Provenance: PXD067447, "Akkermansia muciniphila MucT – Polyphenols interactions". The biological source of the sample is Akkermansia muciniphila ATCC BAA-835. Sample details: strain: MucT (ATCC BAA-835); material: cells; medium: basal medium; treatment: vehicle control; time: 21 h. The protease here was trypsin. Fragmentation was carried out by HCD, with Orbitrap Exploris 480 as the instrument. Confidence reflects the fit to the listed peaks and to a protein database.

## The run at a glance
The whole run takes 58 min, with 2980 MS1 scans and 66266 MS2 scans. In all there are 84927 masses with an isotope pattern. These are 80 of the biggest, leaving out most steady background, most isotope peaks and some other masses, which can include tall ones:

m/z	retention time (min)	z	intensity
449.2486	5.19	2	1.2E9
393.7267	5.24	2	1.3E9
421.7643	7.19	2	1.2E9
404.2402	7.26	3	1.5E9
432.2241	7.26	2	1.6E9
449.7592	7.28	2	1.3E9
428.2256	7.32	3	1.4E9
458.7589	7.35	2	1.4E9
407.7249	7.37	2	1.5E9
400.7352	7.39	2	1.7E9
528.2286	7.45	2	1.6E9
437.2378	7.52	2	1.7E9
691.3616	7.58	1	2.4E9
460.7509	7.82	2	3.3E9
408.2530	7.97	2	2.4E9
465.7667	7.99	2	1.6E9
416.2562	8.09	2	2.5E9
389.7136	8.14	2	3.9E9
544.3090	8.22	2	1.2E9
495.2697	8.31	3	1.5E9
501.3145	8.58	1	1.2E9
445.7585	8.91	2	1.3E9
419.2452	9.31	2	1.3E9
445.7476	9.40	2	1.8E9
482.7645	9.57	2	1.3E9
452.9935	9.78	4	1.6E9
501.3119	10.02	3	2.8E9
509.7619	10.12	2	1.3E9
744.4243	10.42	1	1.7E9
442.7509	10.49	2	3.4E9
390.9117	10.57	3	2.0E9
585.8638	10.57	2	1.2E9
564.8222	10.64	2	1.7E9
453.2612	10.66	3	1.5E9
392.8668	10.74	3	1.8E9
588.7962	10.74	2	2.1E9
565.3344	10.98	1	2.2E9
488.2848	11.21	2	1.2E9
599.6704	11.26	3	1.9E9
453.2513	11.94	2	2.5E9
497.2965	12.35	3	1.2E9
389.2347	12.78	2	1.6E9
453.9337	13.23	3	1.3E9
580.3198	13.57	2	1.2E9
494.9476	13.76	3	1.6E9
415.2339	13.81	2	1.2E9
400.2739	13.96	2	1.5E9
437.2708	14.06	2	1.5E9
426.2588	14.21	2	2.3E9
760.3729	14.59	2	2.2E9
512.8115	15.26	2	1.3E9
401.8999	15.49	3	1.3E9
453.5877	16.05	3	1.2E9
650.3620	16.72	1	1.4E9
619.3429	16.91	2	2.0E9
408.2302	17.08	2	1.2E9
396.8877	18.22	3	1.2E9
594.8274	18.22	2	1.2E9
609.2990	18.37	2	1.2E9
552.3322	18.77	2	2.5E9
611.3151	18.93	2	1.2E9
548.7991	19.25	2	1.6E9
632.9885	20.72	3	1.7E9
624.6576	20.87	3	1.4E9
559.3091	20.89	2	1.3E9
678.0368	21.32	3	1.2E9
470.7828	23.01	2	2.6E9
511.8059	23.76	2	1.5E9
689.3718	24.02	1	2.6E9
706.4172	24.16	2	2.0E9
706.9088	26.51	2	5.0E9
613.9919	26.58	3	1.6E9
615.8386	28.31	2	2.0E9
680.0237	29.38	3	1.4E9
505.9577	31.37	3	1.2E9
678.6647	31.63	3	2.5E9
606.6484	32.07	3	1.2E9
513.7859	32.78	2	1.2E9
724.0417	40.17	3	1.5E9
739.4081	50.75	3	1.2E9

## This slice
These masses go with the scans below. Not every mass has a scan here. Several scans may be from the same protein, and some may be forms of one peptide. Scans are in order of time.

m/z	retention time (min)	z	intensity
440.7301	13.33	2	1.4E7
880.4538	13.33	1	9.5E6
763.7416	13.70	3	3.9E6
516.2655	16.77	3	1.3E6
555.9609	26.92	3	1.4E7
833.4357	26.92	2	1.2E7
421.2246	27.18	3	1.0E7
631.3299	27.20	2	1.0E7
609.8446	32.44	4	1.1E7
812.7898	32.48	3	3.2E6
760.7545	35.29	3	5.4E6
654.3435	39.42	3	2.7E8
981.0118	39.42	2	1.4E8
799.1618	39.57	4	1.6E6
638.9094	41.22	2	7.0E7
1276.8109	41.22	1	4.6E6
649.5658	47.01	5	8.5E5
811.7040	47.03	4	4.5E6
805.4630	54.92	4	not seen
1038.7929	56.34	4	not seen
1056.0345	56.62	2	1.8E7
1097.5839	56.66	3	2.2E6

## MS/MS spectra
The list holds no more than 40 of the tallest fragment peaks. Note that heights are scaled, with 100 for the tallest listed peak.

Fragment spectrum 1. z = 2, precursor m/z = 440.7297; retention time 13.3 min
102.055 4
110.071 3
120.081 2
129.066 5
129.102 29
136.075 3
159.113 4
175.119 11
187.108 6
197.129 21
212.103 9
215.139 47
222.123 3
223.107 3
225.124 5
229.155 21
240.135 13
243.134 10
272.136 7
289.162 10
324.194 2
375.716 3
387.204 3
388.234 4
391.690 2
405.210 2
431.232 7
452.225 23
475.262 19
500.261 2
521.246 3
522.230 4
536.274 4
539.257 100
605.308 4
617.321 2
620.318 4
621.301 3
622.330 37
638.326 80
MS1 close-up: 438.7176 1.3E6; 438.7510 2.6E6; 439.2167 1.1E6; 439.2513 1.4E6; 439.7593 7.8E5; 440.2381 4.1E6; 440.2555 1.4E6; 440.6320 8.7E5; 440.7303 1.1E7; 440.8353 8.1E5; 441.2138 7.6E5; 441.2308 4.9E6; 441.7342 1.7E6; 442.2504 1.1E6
Best match: EIVSYNR - 99%
Peaks accounted for: {"102.06": "a1", "136.08": "immonium Y", "159.11": "internal VS-CO", "175.12": "y1", "187.11": "internal VS", "215.14": "a2", "225.12": "b2-H2O", "243.13": "b2", "272.14": "y2-NH3", "289.16": "y2", "324.19": "b3-H2O", "452.23": "y3", "521.25": "y4-H2O", "522.23": "y4-NH3", "539.26": "y4", "620.32": "y5-H2O", "621.30": "y5-NH3", "638.33": "y5"}

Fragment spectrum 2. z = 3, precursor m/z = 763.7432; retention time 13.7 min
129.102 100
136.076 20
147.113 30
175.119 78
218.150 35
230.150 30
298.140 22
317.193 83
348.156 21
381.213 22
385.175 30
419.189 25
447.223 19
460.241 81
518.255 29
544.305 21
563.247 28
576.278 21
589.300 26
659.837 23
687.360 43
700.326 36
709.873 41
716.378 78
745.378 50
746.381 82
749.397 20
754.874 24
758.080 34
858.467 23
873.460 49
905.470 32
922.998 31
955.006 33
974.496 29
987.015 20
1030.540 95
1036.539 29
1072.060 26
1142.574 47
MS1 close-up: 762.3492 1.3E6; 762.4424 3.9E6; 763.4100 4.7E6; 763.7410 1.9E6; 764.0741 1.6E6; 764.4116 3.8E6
Best match: TKSQVAKDLPPRTEEEVYAK - 99%
Peaks accounted for: {"129.10": "y1-H2O", "136.08": "immonium Y", "147.11": "y1", "218.15": "y2", "230.15": "b2", "381.21": "y3", "544.31": "b5", "659.84": "y11 2+", "687.36": "y18 3+", "716.38": "y12 2+", "858.47": "b8", "873.46": "y15 2+", "905.47": "b16 2+", "923.00": "y16 2+", "955.01": "b17 2+", "987.02": "y17 2+", "1030.54": "y18 2+", "1036.54": "b18 2+", "1072.06": "b19 2+"}

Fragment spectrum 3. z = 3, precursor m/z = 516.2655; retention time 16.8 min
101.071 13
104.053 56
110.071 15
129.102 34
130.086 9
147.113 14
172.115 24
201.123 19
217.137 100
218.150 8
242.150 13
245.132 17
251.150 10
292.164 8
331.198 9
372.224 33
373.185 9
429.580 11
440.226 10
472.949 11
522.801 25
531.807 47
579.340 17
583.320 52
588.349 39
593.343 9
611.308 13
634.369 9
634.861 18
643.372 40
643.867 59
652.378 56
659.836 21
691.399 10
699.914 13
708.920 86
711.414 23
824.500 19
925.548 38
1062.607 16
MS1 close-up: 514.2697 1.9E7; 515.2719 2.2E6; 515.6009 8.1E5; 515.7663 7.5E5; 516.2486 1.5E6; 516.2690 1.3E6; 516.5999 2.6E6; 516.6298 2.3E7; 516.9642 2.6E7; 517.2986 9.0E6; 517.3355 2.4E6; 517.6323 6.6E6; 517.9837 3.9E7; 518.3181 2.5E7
Relative to scan 2, this peptide measures about 742.43 Da lighter. Shared peaks include that scan's y1, y2 and y11 2+.
Best match: DLPPRTEEEVYAK - 90%
Peaks accounted for: {"129.10": "y1-H2O", "130.09": "y1-NH3", "147.11": "y1", "201.12": "a2", "218.15": "y2", "440.23": "y11 3+", "611.31": "y10 2+", "659.84": "y11 2+"}
Further peaks fit a co-eluting peptide: MLQLHTIKPNPGAK (3+, m/z 516.63): b2 245.13, y4 372.22, y6 583.32, y7 711.41, y8 824.50, y9 925.55, b9 1062.61

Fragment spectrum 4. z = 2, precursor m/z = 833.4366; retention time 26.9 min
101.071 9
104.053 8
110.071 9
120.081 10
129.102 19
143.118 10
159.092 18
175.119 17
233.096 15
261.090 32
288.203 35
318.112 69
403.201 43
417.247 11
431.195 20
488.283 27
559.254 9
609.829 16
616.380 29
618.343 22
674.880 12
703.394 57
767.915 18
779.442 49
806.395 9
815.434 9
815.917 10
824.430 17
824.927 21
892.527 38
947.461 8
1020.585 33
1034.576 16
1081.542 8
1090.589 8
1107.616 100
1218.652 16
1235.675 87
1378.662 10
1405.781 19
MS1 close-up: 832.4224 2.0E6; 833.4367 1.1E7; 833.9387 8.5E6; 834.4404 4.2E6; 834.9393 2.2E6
Best match: MEGIQSQLYKAELR - 99%
Peaks accounted for: {"101.07": "immonium Q", "104.05": "immonium M", "175.12": "y1", "233.10": "a2", "261.09": "b2", "288.20": "y2", "318.11": "b3", "403.20": "a4", "417.25": "y3", "431.20": "b4", "488.28": "y4", "559.25": "b5", "609.83": "y10-NH3 2+", "616.38": "y5", "618.34": "y10 2+", "674.88": "y11 2+", "703.39": "y12 2+", "767.92": "y13 2+", "779.44": "y6", "824.43": "p-H2O 2+", "824.93": "p-NH3 2+", "892.53": "y7", "1020.59": "y8", "1090.59": "y9-NH3", "1107.62": "y9", "1218.65": "y10-NH3", "1235.68": "y10", "1378.66": "b12", "1405.78": "y12"}

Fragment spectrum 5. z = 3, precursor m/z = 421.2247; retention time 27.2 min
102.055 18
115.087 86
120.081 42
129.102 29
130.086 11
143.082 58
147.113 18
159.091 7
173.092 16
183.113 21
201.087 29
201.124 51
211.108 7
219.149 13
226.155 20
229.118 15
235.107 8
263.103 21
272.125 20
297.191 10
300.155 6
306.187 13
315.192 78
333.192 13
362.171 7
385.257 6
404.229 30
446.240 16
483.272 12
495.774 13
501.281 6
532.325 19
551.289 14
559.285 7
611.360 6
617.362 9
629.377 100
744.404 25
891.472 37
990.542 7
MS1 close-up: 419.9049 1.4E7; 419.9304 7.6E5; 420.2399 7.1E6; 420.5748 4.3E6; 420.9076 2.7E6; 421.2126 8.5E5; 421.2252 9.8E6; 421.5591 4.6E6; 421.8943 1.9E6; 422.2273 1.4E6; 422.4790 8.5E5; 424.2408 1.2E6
Best match: AAEVFDPKAWK - 99%
Peaks accounted for: {"102.06": "immonium E", "115.09": "a2", "120.08": "immonium F", "129.10": "y1-H2O", "130.09": "y1-NH3", "143.08": "b2", "147.11": "y1", "159.09": "immonium W", "173.09": "internal AE-CO", "201.09": "internal AE", "201.12": "internal EV-CO", "211.11": "internal EV-H2O", "226.16": "internal PK", "229.12": "internal EV", "235.11": "internal FD-CO", "263.10": "internal FD", "272.13": "b3", "297.19": "internal PKA", "300.16": "internal AEV", "315.19": "y5 2+", "333.19": "y2", "362.17": "internal VFD", "404.23": "y3", "446.24": "y7 2+", "483.27": "internal PKAW", "495.77": "y8 2+", "532.33": "y4", "551.29": "y9-H2O 2+", "629.38": "y5", "744.40": "y6", "891.47": "y7", "990.54": "y8"}

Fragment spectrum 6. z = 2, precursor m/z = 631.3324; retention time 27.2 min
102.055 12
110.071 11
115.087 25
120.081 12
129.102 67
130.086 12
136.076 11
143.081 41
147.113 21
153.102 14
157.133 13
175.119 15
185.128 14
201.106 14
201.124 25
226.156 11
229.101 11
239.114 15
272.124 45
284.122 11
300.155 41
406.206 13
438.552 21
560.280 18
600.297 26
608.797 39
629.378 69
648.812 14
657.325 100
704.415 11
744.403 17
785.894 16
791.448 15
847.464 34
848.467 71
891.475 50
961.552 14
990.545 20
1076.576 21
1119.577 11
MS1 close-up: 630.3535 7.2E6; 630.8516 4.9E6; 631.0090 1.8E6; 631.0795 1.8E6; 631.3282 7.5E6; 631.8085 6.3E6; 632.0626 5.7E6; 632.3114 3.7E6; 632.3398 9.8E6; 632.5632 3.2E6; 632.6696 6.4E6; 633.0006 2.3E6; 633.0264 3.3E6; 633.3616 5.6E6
Same neutral mass as scan 5, at another charge and at about the same time. Recurring here: scan 5's b2, b3, y1, y5, y6, y7 and y8.
Best match: AAEVFDPKAWK - 99%
Peaks accounted for: {"102.06": "immonium E", "115.09": "a2", "120.08": "immonium F", "129.10": "y1-H2O", "130.09": "y1-NH3", "143.08": "b2", "147.11": "y1", "272.12": "b3", "300.16": "internal AEV", "629.38": "y5", "744.40": "y6", "891.48": "y7", "990.55": "y8", "1119.58": "y9"}

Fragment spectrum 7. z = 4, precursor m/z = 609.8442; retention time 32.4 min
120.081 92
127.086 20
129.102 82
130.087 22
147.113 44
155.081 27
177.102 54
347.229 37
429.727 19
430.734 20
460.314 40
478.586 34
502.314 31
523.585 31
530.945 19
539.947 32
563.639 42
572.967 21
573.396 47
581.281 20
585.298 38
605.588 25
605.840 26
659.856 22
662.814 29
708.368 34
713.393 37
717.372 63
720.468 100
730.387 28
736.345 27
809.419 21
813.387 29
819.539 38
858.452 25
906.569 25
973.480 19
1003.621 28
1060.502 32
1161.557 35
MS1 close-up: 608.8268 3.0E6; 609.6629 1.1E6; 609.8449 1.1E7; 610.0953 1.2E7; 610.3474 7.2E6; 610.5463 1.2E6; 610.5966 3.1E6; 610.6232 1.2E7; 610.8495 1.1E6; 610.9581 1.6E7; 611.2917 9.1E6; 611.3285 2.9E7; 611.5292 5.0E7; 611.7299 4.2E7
Best match: RGEIEKFQTTKDPSVFLLSLK - 99%
Peaks accounted for: {"120.08": "immonium F", "129.10": "y1-H2O", "130.09": "y1-NH3", "147.11": "y1", "347.23": "y3", "430.73": "b7 2+", "460.31": "y4", "478.59": "b12 3+", "502.31": "y9 2+", "539.95": "b14 3+", "572.97": "b15 3+", "573.40": "y5", "585.30": "b5", "605.59": "p-NH3 4+", "605.84": "p-NH3 4+ M+1", "659.86": "b11 2+", "708.37": "b12-H2O 2+", "713.39": "b6", "717.37": "b12 2+", "720.47": "y6", "809.42": "b14 2+", "819.54": "y7", "906.57": "y8", "1003.62": "y9"}
Further peaks fit a co-eluting peptide: GFGPFYTSDGAGEHFLK (3+, m/z 610.62): y6 730.39, y8 858.45, y9 973.48, y10 1060.50, y11 1161.56

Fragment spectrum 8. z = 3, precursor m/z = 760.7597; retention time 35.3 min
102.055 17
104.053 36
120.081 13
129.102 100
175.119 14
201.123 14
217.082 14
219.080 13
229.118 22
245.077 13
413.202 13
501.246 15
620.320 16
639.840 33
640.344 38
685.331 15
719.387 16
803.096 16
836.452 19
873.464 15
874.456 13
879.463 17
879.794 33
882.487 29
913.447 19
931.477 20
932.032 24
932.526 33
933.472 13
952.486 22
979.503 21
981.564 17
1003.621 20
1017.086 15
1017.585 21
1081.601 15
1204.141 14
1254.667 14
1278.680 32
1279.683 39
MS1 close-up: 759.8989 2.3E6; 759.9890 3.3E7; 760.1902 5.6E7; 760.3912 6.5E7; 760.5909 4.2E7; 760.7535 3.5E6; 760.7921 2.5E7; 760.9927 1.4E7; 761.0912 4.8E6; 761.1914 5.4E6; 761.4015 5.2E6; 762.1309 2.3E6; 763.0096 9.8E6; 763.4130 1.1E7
Best match: GEIEKFQTTKDPSVFLLSLK - 60%
Peaks accounted for: {"102.06": "immonium E", "120.08": "immonium F", "129.10": "y1-H2O", "933.47": "b8", "1003.62": "y9"}

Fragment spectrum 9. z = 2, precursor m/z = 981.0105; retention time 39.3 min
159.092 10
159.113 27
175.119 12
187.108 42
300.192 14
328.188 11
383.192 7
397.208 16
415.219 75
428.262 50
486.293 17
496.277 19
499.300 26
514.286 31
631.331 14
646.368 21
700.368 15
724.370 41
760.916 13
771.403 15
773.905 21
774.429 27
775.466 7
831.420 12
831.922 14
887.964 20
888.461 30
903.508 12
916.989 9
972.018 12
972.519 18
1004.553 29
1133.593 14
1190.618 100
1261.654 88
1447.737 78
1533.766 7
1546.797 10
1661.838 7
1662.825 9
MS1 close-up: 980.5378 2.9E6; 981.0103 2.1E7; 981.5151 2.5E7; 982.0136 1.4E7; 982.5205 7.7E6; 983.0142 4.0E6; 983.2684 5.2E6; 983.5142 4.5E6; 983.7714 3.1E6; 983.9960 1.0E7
Best match: SVLDVWAGETEKFAPGVR - 99%
Peaks accounted for: {"159.09": "immonium W", "159.11": "a2", "175.12": "y1", "187.11": "b2", "300.19": "b3", "328.19": "internal VLD", "397.21": "b4-H2O", "415.22": "b4", "428.26": "y4", "486.29": "a5", "496.28": "b5-H2O", "499.30": "y5", "514.29": "b5", "631.33": "y12 2+", "646.37": "y6", "700.37": "b6", "724.37": "y13 2+", "771.40": "b7", "773.91": "y14 2+", "831.42": "y15 2+", "831.92": "y15 2+ M+1", "887.96": "y16 2+", "888.46": "y16 2+ M+1", "903.51": "y8", "1004.55": "y9", "1133.59": "y10", "1190.62": "y11", "1261.65": "y12", "1447.74": "y13", "1533.77": "b14", "1546.80": "y14", "1661.84": "y15"}

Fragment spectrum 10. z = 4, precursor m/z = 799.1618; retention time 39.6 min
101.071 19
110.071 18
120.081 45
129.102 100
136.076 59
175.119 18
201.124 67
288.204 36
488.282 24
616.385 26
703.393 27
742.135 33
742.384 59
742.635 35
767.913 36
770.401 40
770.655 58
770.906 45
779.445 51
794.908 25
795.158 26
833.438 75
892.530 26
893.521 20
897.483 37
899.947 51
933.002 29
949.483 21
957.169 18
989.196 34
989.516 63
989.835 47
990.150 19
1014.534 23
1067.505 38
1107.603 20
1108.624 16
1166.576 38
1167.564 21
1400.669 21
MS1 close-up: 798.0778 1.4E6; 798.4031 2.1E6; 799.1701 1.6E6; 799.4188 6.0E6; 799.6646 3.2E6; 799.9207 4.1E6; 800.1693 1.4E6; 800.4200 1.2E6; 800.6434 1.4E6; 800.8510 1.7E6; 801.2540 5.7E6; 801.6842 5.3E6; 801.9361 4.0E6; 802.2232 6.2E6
Compared with scan 4, the neutral mass is about 1527.76 Da heavier. The peaks in common include that scan's y2, y4, y5, y6, y7, y9, y12 2+ and y13 2+.
Best match: DLPPRTEEEVYAKMEGIQSQLYKAELR - 99%
Peaks accounted for: {"101.07": "immonium Q", "136.08": "immonium Y", "175.12": "y1", "201.12": "a2", "288.20": "y2", "488.28": "y4", "616.39": "y5", "703.39": "y12 2+", "742.14": "y25 4+", "742.38": "y25 4+ M+1", "742.64": "y25 4+ M+2", "767.91": "y13 2+", "770.40": "y26 4+", "770.66": "y26 4+ M+1", "770.91": "y26 4+ M+2", "779.45": "y6", "794.91": "p-NH3 4+", "795.16": "p-NH3 4+ M+1", "833.44": "y14 2+", "892.53": "y7", "897.48": "y15 2+", "933.00": "y16 2+", "1014.53": "y17 2+", "1067.51": "b9", "1107.60": "y9", "1166.58": "b10", "1400.67": "b12"}

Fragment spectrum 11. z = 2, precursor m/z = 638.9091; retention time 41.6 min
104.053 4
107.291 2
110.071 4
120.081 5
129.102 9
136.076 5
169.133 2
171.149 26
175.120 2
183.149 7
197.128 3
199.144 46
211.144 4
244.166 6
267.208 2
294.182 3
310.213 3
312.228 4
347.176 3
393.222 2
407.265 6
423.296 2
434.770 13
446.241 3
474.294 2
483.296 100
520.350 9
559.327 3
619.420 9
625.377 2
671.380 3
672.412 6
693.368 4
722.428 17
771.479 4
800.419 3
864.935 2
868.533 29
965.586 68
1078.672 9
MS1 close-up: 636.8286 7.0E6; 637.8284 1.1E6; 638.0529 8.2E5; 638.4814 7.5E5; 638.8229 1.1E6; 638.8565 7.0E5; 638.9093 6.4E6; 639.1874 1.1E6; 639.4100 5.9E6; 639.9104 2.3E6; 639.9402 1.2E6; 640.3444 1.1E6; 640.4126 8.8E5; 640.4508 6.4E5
Best match: VVIPPVLIVCPK - 99%
Peaks accounted for: {"129.10": "y1-H2O", "169.13": "internal PV-CO", "171.15": "a2", "183.15": "internal IP-CO", "197.13": "internal PV", "199.14": "b2", "211.14": "internal IP", "244.17": "y2", "294.18": "internal PPV", "310.21": "internal VIP", "312.23": "b3", "347.18": "y3", "407.27": "internal VIPP", "423.30": "internal PVLI", "434.77": "y8 2+", "446.24": "y4", "483.30": "y9 2+", "520.35": "internal PPVLI", "559.33": "y5", "619.42": "internal PPVLIV", "625.38": "internal PVLIVC", "672.41": "y6", "771.48": "y7", "868.53": "y8", "965.59": "y9", "1078.67": "y10"}

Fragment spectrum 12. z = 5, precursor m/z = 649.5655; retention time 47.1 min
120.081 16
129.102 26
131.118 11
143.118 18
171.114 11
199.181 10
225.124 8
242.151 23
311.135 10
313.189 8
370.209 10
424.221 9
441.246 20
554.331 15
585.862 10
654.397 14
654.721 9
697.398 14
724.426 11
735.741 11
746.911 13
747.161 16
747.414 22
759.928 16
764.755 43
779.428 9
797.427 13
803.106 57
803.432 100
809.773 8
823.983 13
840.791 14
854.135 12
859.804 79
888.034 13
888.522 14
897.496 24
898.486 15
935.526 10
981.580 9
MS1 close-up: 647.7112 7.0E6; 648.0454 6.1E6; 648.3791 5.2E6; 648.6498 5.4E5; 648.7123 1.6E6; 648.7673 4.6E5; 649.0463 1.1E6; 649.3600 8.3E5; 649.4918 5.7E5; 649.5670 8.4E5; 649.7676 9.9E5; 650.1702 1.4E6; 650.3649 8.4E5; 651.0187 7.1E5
Best match: IQQALLGLDSDESVKKNSFAILQGLMRLR - 99%
Peaks accounted for: {"120.08": "immonium F", "143.12": "internal LG-CO", "171.11": "internal LG", "225.12": "b2-NH3", "242.15": "b2", "313.19": "internal QAL", "370.21": "b3", "424.22": "b4-NH3", "441.25": "b4", "554.33": "b5", "585.86": "y10 2+", "654.40": "y17 3+", "697.40": "y18 3+", "724.43": "b7", "735.74": "y19 3+", "759.93": "y13 2+", "764.76": "y20 3+", "803.11": "y21 3+", "823.98": "y14 2+", "840.79": "y22 3+", "859.80": "y23 3+", "888.03": "y15 2+", "897.50": "y24 3+", "935.53": "b9-NH3"}

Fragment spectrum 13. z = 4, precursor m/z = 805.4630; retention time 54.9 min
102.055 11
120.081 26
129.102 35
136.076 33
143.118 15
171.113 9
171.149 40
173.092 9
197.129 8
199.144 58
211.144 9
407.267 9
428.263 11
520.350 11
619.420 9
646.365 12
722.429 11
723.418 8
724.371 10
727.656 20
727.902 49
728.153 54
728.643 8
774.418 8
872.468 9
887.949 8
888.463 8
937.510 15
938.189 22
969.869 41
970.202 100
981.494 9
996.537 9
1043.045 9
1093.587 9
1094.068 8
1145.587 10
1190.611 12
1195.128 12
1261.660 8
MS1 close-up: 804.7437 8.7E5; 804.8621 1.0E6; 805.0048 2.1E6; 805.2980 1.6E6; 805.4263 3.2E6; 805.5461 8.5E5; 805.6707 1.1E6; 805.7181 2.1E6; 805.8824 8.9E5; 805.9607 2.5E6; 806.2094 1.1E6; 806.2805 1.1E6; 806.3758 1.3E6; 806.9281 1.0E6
Against scan 9, the neutral mass is about 1257.82 Da heavier. The peaks in common include that scan's y4, y6, y11, y12, y13 2+ and y16 2+.
Best match: VVIPPVLIVCPKSVLDVWAGETEKFAPGVR - 90%
Peaks accounted for: {"102.06": "immonium E", "120.08": "immonium F", "171.15": "a2", "199.14": "b2", "407.27": "internal VIPP", "428.26": "y4", "520.35": "internal PPVLI", "619.42": "internal PPVLIV", "646.37": "y6", "724.37": "y13 2+", "727.66": "y27 4+", "727.90": "y27 4+ M+1", "728.15": "y27 4+ M+2", "887.95": "y16 2+", "937.51": "y17 2+", "969.87": "y27 3+", "970.20": "y27 3+ M+1", "1093.59": "y20 2+", "1190.61": "y11", "1261.66": "y12"}

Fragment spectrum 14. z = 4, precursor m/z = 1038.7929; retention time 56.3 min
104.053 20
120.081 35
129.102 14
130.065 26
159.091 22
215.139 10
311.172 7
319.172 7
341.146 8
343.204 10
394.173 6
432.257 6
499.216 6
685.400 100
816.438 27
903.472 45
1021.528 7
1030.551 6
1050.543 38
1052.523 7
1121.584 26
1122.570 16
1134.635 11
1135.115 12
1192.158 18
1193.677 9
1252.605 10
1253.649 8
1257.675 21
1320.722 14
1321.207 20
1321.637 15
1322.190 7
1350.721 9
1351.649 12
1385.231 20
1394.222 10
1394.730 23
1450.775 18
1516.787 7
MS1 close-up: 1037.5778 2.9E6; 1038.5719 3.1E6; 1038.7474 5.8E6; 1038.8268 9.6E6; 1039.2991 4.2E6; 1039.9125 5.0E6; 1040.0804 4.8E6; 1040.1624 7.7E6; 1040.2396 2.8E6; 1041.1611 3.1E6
Best match: EIVSYNRLVLSGTPIENRLLDMWSLMAFSMPGVLGSR - 90%
Peaks accounted for: {"104.05": "immonium M", "120.08": "immonium F", "159.09": "immonium W", "215.14": "a2", "319.17": "y3", "343.20": "y7 2+", "432.26": "y4", "685.40": "y7", "816.44": "y8", "903.47": "y9", "1050.54": "y10", "1121.58": "y11", "1134.64": "b20 2+", "1192.16": "b21 2+", "1252.61": "y12", "1257.68": "b22 2+", "1350.72": "b23 2+", "1385.23": "b24-H2O 2+", "1394.22": "b24 2+", "1394.73": "b24 2+ M+1", "1450.78": "b25 2+"}

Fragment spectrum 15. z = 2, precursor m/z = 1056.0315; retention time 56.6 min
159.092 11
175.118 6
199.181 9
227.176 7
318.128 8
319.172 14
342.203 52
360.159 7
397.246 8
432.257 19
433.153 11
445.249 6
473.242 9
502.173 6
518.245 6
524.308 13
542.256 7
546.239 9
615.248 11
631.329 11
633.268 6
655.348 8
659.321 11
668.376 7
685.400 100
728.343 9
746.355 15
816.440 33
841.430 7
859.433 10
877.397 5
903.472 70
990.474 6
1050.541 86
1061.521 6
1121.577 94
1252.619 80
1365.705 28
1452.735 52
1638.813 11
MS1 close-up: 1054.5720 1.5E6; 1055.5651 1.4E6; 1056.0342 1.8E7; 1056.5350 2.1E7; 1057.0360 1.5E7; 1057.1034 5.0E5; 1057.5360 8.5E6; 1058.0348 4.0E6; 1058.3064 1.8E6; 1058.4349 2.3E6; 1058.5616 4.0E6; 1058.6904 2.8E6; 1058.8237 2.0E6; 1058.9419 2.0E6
Compared with scan 14, this peptide measures about 2041.09 Da lighter. Recurring here: that scan's y3, y4, y7, y8, y9, y10, y11 and y12.
Best match: LLDMWSLMAFSMPGVLGSR - 99%
Peaks accounted for: {"159.09": "immonium W", "175.12": "y1", "199.18": "a2", "227.18": "b2", "318.13": "internal MW", "319.17": "y3", "342.20": "b3", "360.16": "internal LDM", "432.26": "y4", "433.15": "internal DMW", "445.25": "a4", "473.24": "b4", "518.25": "internal MWSL", "546.24": "internal LDMW", "631.33": "a5", "659.32": "b5", "668.38": "y7-NH3", "685.40": "y7", "728.34": "b6-H2O", "746.36": "b6", "816.44": "y8", "841.43": "b7-H2O", "859.43": "b7", "903.47": "y9", "990.47": "b8", "1050.54": "y10", "1061.52": "b9", "1121.58": "y11", "1252.62": "y12", "1365.71": "y13", "1452.74": "y14", "1638.81": "y15"}

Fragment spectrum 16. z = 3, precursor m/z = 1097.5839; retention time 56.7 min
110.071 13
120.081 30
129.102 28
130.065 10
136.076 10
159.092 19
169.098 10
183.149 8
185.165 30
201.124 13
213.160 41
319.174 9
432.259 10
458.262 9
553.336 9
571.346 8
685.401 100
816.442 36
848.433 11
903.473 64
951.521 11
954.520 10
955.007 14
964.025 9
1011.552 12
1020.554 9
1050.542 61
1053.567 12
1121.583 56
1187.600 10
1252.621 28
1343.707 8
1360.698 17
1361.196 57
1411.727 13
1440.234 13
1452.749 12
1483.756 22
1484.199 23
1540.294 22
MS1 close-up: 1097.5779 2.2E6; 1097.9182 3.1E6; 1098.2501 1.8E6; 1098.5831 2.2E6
Against scan 14, the neutral mass is about 861.41 Da lighter. Recurring here: that scan's y3, y4, y7, y8, y9, y10, y11 and y12.
Best match: LVLSGTPIENRLLDMWSLMAFSMPGVLGSR - 90%
Peaks accounted for: {"120.08": "immonium F", "159.09": "immonium W", "185.17": "a2", "201.12": "internal LS", "213.16": "b2", "319.17": "y3", "432.26": "y4", "553.34": "b6-H2O", "571.35": "b6", "685.40": "y7", "816.44": "y8", "903.47": "y9", "954.52": "b17-H2O 2+", "955.01": "b17-NH3 2+", "1011.55": "b18-NH3 2+", "1050.54": "y10", "1121.58": "y11", "1252.62": "y12", "1360.70": "y24 2+", "1452.75": "y14"}

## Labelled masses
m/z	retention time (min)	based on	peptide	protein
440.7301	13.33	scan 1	EIVSYNR	Non-specific serine/threonine protein kinase (B2UMN1)
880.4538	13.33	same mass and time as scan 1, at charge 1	EIVSYNR	Non-specific serine/threonine protein kinase (B2UMN1)
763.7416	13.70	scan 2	TKSQVAKDLPPRTEEEVYAK	Non-specific serine/threonine protein kinase (B2UMN1)
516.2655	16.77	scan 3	DLPPRTEEEVYAK	Non-specific serine/threonine protein kinase (B2UMN1)
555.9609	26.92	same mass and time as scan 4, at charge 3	MEGIQSQLYKAELR	Non-specific serine/threonine protein kinase (B2UMN1)
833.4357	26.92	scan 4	MEGIQSQLYKAELR	Non-specific serine/threonine protein kinase (B2UMN1)
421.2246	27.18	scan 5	AAEVFDPKAWK	Non-specific serine/threonine protein kinase (B2UMN1)
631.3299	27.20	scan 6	AAEVFDPKAWK	Non-specific serine/threonine protein kinase (B2UMN1)
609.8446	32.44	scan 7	RGEIEKFQTTKDPSVFLLSLK	Non-specific serine/threonine protein kinase (B2UMN1)
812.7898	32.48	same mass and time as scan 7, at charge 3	RGEIEKFQTTKDPSVFLLSLK	Non-specific serine/threonine protein kinase (B2UMN1)
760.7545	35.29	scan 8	GEIEKFQTTKDPSVFLLSLK (uncertain)	Non-specific serine/threonine protein kinase (B2UMN1), if the peptide is right
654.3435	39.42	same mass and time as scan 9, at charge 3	SVLDVWAGETEKFAPGVR	Non-specific serine/threonine protein kinase (B2UMN1)
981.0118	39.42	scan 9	SVLDVWAGETEKFAPGVR	Non-specific serine/threonine protein kinase (B2UMN1)
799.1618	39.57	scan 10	DLPPRTEEEVYAKMEGIQSQLYKAELR	Non-specific serine/threonine protein kinase (B2UMN1)
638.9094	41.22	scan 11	VVIPPVLIVCPK	Non-specific serine/threonine protein kinase (B2UMN1)
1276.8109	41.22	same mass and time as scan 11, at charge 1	VVIPPVLIVCPK	Non-specific serine/threonine protein kinase (B2UMN1)
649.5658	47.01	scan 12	IQQALLGLDSDESVKKNSFAILQGLMRLR	Non-specific serine/threonine protein kinase (B2UMN1)
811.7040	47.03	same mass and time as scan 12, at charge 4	IQQALLGLDSDESVKKNSFAILQGLMRLR	Non-specific serine/threonine protein kinase (B2UMN1)
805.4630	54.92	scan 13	VVIPPVLIVCPKSVLDVWAGETEKFAPGVR	Non-specific serine/threonine protein kinase (B2UMN1)
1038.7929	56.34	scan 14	EIVSYNRLVLSGTPIENRLLDMWSLMAFSMPGVLGSR	Non-specific serine/threonine protein kinase (B2UMN1)
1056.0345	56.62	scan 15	LLDMWSLMAFSMPGVLGSR	Non-specific serine/threonine protein kinase (B2UMN1)
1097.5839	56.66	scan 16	LVLSGTPIENRLLDMWSLMAFSMPGVLGSR	Non-specific serine/threonine protein kinase (B2UMN1)

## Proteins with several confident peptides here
- Scans 1, 2, 3, 4, 5, 6, 7, 9, 10, 11, 12, 13, 14, 15 and 16: 14 peptides of Non-specific serine/threonine protein kinase (Amuc_1769, B2UMN1). These scans cover residues 665-675, 756-785, 850-886, 917-950, 952-980 and 1053-1073 of its 1171 residues. Scan 8 may belong here too.